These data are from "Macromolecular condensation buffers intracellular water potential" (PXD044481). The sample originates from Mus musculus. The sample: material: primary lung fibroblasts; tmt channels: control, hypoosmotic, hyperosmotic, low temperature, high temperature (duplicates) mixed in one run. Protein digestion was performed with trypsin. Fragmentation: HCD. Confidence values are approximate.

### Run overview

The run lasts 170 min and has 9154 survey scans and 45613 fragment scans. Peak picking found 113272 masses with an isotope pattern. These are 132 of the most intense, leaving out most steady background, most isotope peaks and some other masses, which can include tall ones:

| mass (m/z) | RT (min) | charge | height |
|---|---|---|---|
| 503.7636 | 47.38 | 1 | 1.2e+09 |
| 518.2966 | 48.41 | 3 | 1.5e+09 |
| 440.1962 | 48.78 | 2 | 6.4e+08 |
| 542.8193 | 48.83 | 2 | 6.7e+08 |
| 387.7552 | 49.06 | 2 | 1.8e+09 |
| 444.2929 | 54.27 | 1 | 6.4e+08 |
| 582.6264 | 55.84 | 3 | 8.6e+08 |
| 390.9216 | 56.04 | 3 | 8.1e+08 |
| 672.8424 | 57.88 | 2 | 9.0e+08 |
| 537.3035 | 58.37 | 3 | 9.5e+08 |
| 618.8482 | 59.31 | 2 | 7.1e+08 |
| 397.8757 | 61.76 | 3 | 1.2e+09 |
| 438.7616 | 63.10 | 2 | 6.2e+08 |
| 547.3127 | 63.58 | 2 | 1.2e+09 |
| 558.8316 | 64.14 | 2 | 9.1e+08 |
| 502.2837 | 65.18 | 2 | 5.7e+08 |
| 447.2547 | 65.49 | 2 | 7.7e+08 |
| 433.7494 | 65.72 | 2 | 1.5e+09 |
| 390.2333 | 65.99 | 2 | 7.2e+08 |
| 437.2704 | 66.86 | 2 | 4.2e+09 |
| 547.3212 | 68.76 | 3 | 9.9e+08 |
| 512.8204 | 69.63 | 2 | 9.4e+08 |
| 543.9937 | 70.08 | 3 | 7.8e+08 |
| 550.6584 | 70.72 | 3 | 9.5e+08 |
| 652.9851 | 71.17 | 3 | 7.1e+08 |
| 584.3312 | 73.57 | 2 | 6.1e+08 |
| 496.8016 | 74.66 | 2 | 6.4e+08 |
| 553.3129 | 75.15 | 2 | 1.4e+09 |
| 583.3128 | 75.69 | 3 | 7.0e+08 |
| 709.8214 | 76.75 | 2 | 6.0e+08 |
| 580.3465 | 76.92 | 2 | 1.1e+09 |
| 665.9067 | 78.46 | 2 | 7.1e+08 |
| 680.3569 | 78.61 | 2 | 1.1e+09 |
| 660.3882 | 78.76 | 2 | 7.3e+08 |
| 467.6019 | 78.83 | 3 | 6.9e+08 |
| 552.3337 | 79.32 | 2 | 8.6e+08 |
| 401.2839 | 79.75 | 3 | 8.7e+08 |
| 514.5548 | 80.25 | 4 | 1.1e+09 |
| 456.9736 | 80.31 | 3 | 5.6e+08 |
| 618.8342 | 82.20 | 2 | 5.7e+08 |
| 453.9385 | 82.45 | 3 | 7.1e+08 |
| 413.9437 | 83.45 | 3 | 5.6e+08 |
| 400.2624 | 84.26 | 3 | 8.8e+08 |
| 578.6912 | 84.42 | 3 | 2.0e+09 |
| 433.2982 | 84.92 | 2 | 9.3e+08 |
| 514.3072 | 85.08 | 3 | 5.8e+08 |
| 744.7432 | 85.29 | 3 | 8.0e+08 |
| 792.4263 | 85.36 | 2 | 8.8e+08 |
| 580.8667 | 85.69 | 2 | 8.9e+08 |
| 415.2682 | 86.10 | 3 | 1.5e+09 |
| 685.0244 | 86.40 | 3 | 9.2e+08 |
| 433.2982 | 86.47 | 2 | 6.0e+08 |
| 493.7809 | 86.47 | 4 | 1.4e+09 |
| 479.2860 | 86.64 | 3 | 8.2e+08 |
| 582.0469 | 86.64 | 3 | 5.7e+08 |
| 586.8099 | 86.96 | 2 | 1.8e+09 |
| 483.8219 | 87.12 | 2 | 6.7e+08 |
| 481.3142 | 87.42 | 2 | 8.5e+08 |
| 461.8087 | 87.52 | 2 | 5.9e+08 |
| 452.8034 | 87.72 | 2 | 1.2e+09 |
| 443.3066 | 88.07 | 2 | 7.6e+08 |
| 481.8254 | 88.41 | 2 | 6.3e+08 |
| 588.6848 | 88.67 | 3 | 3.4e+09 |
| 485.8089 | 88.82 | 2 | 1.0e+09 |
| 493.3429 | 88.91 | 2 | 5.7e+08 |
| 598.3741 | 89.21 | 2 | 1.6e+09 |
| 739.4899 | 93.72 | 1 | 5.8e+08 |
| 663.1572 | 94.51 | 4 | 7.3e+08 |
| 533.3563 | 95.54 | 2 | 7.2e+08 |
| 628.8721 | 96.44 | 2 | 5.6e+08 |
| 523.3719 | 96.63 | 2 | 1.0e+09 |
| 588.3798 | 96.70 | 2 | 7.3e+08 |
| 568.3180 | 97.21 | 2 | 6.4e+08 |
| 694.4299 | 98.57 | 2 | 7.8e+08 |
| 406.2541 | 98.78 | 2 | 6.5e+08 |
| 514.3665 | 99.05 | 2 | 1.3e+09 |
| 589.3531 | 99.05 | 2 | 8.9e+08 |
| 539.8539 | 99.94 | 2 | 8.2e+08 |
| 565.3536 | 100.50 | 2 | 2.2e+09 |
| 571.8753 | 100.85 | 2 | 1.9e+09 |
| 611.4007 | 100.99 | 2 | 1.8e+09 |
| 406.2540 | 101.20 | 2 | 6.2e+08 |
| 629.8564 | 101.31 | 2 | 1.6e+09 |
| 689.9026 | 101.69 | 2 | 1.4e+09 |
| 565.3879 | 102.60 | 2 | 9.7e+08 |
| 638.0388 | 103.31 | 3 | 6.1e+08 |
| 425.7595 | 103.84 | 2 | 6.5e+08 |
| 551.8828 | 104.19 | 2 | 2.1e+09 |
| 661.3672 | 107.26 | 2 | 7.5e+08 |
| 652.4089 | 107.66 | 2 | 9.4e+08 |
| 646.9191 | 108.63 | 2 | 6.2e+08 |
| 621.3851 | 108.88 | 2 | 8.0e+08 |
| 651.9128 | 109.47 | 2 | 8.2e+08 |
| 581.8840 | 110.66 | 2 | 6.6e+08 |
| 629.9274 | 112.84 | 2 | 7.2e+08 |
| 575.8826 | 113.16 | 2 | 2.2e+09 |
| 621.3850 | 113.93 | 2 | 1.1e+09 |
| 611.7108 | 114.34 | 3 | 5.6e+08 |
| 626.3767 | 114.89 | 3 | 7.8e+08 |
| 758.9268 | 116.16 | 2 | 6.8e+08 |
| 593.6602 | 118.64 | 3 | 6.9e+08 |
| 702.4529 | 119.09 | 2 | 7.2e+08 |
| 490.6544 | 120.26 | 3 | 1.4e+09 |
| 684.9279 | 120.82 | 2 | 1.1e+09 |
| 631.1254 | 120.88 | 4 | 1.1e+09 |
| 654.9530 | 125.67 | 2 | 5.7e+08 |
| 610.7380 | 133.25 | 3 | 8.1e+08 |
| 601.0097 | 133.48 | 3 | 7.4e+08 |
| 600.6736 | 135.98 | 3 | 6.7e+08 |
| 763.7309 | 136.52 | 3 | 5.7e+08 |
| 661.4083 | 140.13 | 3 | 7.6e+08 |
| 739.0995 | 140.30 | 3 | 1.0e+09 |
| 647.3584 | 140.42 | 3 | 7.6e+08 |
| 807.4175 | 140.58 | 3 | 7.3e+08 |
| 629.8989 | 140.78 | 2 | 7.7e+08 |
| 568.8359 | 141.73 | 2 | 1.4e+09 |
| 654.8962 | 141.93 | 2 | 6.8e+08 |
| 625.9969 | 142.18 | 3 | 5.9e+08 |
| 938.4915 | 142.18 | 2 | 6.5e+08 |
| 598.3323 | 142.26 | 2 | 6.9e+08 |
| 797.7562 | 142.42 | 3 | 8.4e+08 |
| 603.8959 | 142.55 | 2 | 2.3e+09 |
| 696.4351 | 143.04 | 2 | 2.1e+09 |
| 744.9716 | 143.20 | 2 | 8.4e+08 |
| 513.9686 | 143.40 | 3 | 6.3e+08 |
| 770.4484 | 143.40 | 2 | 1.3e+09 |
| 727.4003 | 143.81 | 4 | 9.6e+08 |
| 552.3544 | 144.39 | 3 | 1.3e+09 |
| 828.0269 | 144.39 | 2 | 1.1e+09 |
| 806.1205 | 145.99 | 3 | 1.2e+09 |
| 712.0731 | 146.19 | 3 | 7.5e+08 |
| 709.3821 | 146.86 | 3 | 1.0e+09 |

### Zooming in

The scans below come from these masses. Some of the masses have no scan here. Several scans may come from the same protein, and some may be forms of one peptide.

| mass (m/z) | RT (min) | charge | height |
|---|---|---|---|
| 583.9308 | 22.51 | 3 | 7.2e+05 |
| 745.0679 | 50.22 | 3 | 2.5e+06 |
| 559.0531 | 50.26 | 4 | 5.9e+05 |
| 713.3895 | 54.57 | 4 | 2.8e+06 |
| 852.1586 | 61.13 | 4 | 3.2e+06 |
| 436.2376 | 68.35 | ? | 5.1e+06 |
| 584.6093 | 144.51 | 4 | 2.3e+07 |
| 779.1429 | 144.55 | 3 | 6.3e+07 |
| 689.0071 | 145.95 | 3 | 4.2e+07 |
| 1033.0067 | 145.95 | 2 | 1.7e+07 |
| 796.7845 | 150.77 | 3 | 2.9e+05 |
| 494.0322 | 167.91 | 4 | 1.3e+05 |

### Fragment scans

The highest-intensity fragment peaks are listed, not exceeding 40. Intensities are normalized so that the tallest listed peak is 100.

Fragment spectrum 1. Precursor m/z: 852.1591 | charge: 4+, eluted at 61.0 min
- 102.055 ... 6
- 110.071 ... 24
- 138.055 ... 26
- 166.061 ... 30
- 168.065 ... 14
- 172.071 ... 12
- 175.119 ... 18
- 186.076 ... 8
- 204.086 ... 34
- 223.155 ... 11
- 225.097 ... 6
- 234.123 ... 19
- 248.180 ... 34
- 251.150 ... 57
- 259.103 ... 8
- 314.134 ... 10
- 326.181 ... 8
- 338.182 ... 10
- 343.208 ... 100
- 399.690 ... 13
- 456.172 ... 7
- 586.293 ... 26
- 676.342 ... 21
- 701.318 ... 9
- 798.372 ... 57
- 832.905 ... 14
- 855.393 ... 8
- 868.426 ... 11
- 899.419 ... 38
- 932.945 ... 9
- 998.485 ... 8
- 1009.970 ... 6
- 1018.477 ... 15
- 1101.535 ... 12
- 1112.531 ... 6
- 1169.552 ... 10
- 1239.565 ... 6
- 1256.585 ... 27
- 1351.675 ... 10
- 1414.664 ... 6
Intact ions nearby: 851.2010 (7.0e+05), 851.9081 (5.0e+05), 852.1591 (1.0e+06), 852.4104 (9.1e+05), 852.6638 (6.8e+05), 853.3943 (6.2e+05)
Hits:
1. [TMT6plex]-IHSANSASPEGAPTDAENGISGNVTPDQDPAR selected as M+1 (prob. 0.90)
Peak annotations: 102.055 is immonium E | 110.071 is immonium H | 172.071 is int(NG) | 175.119 is y1 | 225.097 is int(HS) | 259.103 is int(SGN) | 314.134 is int(SPE) | 326.181 is y3-NH3 | 343.208 is y3 | 399.690 is y7(2+) | 456.172 is int(PDQD) | 586.293 is y5 | 676.342 is b12(2+) | 701.318 is y6 | 798.372 is y7 | 832.905 is b15(2+) | 868.426 is b16(2+) | 899.419 is y8 | 932.945 is b17(2+) | 998.485 is y9 | 1009.970 is b19-NH3(2+) | 1018.477 is b19(2+) | 1112.531 is y10 | 1169.552 is y11 | 1239.565 is y12-NH3 | 1256.585 is y12 | 1351.675 is b12

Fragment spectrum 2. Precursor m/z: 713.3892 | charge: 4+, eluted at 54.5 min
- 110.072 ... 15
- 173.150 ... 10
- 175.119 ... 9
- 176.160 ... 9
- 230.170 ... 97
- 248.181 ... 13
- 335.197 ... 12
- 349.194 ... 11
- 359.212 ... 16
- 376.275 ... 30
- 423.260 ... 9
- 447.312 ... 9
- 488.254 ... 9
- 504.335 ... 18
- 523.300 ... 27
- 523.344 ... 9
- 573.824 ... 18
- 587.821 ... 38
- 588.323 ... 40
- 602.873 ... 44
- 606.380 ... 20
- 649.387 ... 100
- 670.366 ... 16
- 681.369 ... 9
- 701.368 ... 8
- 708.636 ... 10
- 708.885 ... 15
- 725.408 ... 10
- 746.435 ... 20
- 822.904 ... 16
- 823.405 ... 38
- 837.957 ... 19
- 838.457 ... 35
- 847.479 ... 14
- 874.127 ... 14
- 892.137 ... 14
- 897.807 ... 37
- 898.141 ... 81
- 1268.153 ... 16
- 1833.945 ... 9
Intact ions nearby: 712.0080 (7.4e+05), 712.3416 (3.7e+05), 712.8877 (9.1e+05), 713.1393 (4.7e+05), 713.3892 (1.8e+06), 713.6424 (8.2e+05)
Hits:
1. [TMT6plex]-EEK[TMT6plex]AEEPEEDK[TMT6plex]TGGQGAK[TMT6plex] selected as M+2 (prob. 0.99)
Peak annotations: 230.170 is cleaved tag | 359.212 is b1 | 376.275 is y1 | 423.260 is b3(2+) | 447.312 is y2 | 488.254 is b2 | 504.335 is y3 | 523.300 is b5(2+) | 587.821 is b6(2+) | 588.323 is b6(2+) M+1 | 602.873 is y8(2+) | 708.636 is precursor-NH3(4+) | 708.885 is precursor-NH3(4+) M+1 | 746.435 is y6 | 822.904 is b10(2+) | 823.405 is b10(2+) M+1 | 837.957 is y12(2+) | 838.457 is y12(2+) M+1 | 847.479 is y7

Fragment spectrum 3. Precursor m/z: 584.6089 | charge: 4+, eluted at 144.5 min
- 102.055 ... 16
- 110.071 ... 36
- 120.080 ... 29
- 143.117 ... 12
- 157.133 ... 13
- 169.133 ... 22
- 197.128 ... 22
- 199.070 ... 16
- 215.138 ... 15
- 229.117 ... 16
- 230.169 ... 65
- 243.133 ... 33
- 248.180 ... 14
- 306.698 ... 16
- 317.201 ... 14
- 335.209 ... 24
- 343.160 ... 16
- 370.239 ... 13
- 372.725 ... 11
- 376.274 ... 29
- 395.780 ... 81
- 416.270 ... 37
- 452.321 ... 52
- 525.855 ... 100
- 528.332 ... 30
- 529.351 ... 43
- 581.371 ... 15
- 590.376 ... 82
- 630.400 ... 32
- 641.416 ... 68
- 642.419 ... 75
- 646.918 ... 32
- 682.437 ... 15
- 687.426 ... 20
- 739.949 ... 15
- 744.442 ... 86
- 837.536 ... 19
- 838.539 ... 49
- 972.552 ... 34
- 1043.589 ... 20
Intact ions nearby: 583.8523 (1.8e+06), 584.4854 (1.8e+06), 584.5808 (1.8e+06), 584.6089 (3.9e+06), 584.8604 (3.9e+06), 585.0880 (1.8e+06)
Hits:
1. [TMT6plex]-SVLTGGLDALEFIGK[TMT6plex]K[TMT6plex] (prob. 0.99)
Peak annotations: 102.055 is immonium E | 120.080 is immonium F | 197.128 is int(LT-H2O) | 215.138 is int(LT) | 229.117 is int(LD) | 230.169 is cleaved tag | 243.133 is int(LE) | 317.201 is b1 | 343.160 is int(GGLD) | 376.274 is y1 | 395.780 is y3(2+) | 416.270 is b2 | 452.321 is y4(2+) | 525.855 is y5(2+) | 529.351 is b3 | 581.371 is y6-H2O(2+) | 590.376 is y6(2+) | 630.400 is b4 | 646.918 is y7(2+) | 682.437 is y8(2+) | 687.426 is b5 | 739.949 is y9(2+) | 744.442 is b6 | 972.552 is b8 | 1043.589 is b9

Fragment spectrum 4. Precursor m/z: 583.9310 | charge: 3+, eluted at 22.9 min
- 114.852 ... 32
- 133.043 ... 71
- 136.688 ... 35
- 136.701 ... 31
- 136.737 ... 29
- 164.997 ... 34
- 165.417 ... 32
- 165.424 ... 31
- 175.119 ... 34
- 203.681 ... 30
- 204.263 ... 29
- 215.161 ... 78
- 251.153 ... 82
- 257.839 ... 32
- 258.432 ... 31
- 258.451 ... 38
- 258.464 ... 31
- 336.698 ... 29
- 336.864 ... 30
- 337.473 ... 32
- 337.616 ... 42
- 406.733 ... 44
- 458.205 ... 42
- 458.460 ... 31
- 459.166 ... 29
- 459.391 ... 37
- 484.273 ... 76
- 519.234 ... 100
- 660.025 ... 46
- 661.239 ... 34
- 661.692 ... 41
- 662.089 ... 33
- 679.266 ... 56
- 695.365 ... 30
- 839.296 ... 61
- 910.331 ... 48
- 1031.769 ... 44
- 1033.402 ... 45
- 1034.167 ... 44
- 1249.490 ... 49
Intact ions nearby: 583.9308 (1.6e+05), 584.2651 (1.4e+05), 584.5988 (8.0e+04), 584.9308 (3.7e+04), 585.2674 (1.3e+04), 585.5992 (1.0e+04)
Hits:
1. [TMT6plex]-RDPNQAC[Carbamidomethyl]C[Carbamidomethyl]PSC[Carbamidomethyl]R (prob. 0.99)
Peak annotations: 133.043 is immonium C(cam) | 175.119 is y1 | 251.153 is b2(2+) | 484.273 is b2-NH3 | 519.234 is y4 | 679.266 is y5 | 695.365 is b4-NH3 | 839.296 is y6 | 910.331 is y7 | 1249.490 is y10

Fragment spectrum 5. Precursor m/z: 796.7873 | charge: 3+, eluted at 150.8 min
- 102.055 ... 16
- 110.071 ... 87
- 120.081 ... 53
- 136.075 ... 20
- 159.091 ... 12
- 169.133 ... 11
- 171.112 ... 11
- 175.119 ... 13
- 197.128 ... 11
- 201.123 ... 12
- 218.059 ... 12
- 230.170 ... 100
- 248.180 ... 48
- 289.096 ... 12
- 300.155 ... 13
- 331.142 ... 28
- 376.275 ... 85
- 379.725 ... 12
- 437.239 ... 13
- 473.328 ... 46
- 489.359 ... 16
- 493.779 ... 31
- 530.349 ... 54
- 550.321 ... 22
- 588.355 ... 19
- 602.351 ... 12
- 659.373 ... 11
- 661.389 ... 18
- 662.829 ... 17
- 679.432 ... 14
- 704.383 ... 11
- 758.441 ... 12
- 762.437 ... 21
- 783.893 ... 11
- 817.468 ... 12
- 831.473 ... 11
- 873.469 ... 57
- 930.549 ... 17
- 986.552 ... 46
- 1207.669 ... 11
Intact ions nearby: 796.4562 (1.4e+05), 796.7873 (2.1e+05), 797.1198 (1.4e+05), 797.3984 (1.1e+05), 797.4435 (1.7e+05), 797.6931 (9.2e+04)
Hits:
1. [TMT6plex]-MLTELLFELHVAATPDK[TMT6plex] selected as M+2 (prob. 0.70)
Peak annotations: 102.055 is immonium E | 110.071 is immonium H | 120.081 is immonium F | 230.170 is cleaved tag | 376.275 is y1 | 588.355 is y3 | 704.383 is b4 | 817.468 is b5 | 831.473 is y6 | 930.549 is b6

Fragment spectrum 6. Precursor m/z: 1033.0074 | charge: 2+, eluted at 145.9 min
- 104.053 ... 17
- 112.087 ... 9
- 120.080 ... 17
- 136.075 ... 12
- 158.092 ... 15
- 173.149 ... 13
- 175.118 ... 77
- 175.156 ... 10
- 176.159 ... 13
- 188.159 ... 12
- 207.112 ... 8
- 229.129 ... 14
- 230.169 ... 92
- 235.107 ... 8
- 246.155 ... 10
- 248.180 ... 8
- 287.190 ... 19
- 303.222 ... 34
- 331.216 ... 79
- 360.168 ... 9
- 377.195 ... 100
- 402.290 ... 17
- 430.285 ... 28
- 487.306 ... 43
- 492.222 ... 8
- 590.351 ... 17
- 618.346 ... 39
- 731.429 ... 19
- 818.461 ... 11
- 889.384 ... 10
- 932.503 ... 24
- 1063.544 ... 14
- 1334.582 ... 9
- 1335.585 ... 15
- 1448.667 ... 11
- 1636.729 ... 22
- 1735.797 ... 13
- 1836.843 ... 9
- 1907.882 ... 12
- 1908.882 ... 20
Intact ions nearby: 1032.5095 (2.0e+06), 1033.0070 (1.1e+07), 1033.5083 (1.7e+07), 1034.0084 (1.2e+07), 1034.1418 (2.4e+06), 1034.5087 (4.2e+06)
Hits:
1. [TMT6plex]-TVGMLSNMISFYDMAR (prob. 0.99)
Peak annotations: 104.053 is immonium M | 112.087 is immonium R-NH3 | 120.080 is immonium F | 136.075 is immonium Y | 158.092 is y1-NH3 | 175.118 is y1 | 207.112 is int(SF-CO) | 229.129 is y2-NH3 | 230.169 is cleaved tag | 235.107 is int(SF) | 246.155 is y2 | 303.222 is a1 | 331.216 is b1 | 360.168 is y3-NH3 | 377.195 is y3 | 402.290 is a2 | 430.285 is b2 | 487.306 is b3 | 492.222 is y4 | 590.351 is a4 | 618.346 is b4 | 731.429 is b5 | 818.461 is b6 | 889.384 is y7 | 932.503 is b7 | 1063.544 is b8 | 1334.582 is y11

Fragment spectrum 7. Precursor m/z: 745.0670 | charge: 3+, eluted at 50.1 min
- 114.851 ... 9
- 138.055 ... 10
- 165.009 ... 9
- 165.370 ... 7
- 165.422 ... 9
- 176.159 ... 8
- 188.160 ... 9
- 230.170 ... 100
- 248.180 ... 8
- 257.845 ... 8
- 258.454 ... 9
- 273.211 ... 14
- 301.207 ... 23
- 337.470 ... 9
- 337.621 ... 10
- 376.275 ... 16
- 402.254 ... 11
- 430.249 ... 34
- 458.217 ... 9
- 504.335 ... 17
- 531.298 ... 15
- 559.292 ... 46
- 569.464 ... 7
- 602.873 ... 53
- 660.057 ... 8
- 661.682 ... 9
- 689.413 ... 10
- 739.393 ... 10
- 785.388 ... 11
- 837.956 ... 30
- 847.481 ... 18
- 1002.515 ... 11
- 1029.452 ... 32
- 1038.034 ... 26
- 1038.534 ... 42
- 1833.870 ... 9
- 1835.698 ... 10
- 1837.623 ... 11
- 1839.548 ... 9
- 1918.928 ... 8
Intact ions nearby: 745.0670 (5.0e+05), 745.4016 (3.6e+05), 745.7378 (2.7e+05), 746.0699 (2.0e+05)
Hits:
1. [TMT6plex]-AEEPEEDK[TMT6plex]TGGQGAK[TMT6plex] (prob. 0.99)
Peak annotations: 230.170 is cleaved tag | 273.211 is a1 | 301.207 is b1 | 376.275 is y1 | 402.254 is a2 | 430.249 is b2 | 504.335 is y3 | 531.298 is a3 | 559.292 is b3 | 602.873 is y8(2+) | 689.413 is y5 | 739.393 is precursor-NH3(3+) | 785.388 is b5 | 837.956 is y12(2+) | 847.481 is y7 | 1029.452 is b7

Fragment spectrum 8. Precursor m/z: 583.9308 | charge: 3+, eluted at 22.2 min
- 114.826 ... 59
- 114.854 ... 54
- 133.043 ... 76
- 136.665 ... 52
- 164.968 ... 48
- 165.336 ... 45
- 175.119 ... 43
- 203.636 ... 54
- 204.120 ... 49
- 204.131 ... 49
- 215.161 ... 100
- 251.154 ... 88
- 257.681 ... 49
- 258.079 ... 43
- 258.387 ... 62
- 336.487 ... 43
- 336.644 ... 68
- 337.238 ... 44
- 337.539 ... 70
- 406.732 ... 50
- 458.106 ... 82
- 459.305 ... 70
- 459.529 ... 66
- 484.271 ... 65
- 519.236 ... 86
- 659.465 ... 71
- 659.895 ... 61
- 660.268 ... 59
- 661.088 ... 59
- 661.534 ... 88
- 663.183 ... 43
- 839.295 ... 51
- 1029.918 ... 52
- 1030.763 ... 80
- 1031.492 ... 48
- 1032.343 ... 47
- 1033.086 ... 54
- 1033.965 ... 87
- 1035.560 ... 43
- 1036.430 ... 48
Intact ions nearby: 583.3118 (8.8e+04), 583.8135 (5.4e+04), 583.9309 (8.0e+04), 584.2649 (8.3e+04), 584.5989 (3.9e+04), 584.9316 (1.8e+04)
Same precursor as scan 4. The peaks in common include scan 4's b2(2+), y1, y4 and y6.
Hits:
1. [TMT6plex]-RDPNQAC[Carbamidomethyl]C[Carbamidomethyl]PSC[Carbamidomethyl]R (prob. 0.90)
Peak annotations: 133.043 is immonium C(cam) | 175.119 is y1 | 251.154 is b2(2+) | 484.271 is b2-NH3 | 519.236 is y4 | 839.295 is y6

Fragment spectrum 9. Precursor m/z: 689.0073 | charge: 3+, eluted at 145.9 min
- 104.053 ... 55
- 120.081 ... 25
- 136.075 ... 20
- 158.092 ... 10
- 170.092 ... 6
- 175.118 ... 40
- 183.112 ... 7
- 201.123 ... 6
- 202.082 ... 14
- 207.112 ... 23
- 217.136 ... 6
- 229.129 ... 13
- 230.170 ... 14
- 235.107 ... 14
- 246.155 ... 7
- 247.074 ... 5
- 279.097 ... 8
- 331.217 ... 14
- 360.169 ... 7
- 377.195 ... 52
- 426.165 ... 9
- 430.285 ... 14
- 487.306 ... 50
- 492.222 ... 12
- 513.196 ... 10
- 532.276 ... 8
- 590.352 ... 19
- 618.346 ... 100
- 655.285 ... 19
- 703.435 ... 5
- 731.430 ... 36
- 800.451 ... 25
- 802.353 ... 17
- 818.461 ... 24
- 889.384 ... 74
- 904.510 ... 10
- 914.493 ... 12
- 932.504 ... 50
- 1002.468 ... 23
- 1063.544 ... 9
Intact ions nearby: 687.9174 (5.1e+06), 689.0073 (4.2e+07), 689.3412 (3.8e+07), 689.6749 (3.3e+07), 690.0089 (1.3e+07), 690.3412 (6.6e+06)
Same neutral mass as scan 6, at another charge and at about the same time. Shared peaks include scan 6's b6, b7, b8, y1, y2, y3, y4 and y7.
Hits:
1. [TMT6plex]-TVGMLSNMISFYDMAR (prob. 0.99)
Peak annotations: 104.053 is immonium M | 120.081 is immonium F | 136.075 is immonium Y | 158.092 is y1-NH3 | 175.118 is y1 | 183.112 is int(LS-H2O) | 201.123 is int(LS) | 202.082 is int(SN) | 207.112 is int(SF-CO) | 229.129 is y2-NH3 | 230.170 is cleaved tag | 235.107 is int(SF) | 246.155 is y2 | 247.074 is int(DM) | 279.097 is int(YD) | 331.217 is b1 | 360.169 is y3-NH3 | 377.195 is y3 | 426.165 is int(FYD) | 430.285 is b2 | 487.306 is b3 | 492.222 is y4 | 513.196 is int(SFYD) | 590.352 is a4 | 618.346 is b4 | 655.285 is y5 | 703.435 is a5 | 731.430 is b5 | 800.451 is b6-H2O | 802.353 is y6 | 818.461 is b6 | 889.384 is y7 | 904.510 is a7 | 914.493 is b7-H2O | 932.504 is b7 | 1002.468 is y8 | 1063.544 is b8

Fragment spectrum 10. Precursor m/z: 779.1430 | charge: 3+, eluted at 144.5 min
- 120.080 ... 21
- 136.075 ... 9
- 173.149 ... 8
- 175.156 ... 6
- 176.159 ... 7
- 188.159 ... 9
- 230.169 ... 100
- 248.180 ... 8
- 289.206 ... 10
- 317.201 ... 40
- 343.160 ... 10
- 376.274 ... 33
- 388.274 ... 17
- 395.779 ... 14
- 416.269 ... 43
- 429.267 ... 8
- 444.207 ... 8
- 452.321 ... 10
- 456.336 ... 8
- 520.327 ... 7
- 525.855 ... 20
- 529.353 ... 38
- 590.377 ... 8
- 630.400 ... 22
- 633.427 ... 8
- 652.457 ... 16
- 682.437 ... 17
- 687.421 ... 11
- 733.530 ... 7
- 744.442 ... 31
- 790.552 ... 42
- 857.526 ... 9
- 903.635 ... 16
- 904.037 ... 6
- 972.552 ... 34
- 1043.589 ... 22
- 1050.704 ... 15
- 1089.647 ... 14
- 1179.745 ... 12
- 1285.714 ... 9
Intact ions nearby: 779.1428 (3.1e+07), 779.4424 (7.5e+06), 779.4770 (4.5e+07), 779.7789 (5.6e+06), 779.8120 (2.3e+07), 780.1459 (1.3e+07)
Same neutral mass as scan 3, in a different charge state and at about the same time. Shared peaks include that scan's b8, b9, y1, y3(2+), y4(2+), y5(2+), y6(2+) and y8(2+).
Hits:
1. [TMT6plex]-SVLTGGLDALEFIGK[TMT6plex]K[TMT6plex] (prob. 0.99)
Peak annotations: 120.080 is immonium F | 230.169 is cleaved tag | 289.206 is a1 | 317.201 is b1 | 343.160 is int(GGLD) | 376.274 is y1 | 388.274 is a2 | 395.779 is y3(2+) | 416.269 is b2 | 452.321 is y4(2+) | 525.855 is y5(2+) | 529.353 is b3 | 590.377 is y6(2+) | 630.400 is b4 | 682.437 is y8(2+) | 687.421 is b5 | 733.530 is y2 | 744.442 is b6 | 790.552 is y3 | 857.526 is b7 | 903.635 is y4 | 904.037 is y13(2+) | 972.552 is b8 | 1043.589 is b9 | 1050.704 is y5 | 1179.745 is y6 | 1285.714 is b11

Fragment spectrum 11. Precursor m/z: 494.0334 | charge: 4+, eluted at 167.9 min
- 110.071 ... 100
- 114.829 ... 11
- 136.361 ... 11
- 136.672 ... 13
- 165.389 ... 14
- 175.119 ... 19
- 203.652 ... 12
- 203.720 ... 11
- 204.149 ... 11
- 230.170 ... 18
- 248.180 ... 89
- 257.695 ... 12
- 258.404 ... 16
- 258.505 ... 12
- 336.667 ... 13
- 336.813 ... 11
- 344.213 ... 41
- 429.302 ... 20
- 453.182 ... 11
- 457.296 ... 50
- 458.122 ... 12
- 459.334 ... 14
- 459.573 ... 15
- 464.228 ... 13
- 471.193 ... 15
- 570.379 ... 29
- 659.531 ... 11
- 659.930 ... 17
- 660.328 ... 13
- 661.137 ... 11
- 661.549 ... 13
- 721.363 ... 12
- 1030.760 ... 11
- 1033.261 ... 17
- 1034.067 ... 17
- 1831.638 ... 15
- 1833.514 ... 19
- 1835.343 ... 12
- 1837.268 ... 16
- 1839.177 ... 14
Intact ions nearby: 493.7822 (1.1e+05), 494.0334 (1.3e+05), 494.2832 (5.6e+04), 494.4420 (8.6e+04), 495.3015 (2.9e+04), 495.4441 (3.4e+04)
Hits: unidentified

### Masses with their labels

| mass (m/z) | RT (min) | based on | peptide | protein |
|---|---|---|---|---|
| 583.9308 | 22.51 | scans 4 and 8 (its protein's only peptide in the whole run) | [TMT6plex]-RDPNQAC[Carbamidomethyl]C[Carbamidomethyl]PSC[Carbamidomethyl]R | Zfp36 (rests on one peptide) |
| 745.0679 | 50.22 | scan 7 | [TMT6plex]-AEEPEEDK[TMT6plex]TGGQGAK[TMT6plex] | Fam114a1 |
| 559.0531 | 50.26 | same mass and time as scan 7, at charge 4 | [TMT6plex]-AEEPEEDK[TMT6plex]TGGQGAK[TMT6plex] | Fam114a1 |
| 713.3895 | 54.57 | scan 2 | [TMT6plex]-EEK[TMT6plex]AEEPEEDK[TMT6plex]TGGQGAK[TMT6plex] selected as M+2 | Fam114a1 |
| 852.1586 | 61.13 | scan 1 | [TMT6plex]-IHSANSASPEGAPTDAENGISGNVTPDQDPAR selected as M+1 | Fam114a1 |
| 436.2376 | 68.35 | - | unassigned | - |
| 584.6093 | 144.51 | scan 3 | [TMT6plex]-SVLTGGLDALEFIGK[TMT6plex]K[TMT6plex] | Fam114a1 |
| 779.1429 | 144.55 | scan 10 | [TMT6plex]-SVLTGGLDALEFIGK[TMT6plex]K[TMT6plex] | Fam114a1 |
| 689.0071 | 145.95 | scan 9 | [TMT6plex]-TVGMLSNMISFYDMAR | Atp6v1a |
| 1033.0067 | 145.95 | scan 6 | [TMT6plex]-TVGMLSNMISFYDMAR | Atp6v1a |
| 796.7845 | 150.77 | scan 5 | [TMT6plex]-MLTELLFELHVAATPDK[TMT6plex] selected as M+2 (uncertain) | Fam114a1, if the peptide is right |
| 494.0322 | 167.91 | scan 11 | unassigned | - |

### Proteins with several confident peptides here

- Scans 1, 2, 3, 7 and 10: 4 peptides of Protein Noxp20 (Fam114a1, Q9D281). These scans cover residues 162-193, 223-238 and 422-439 of its 569 residues. Scan 5 may belong here too.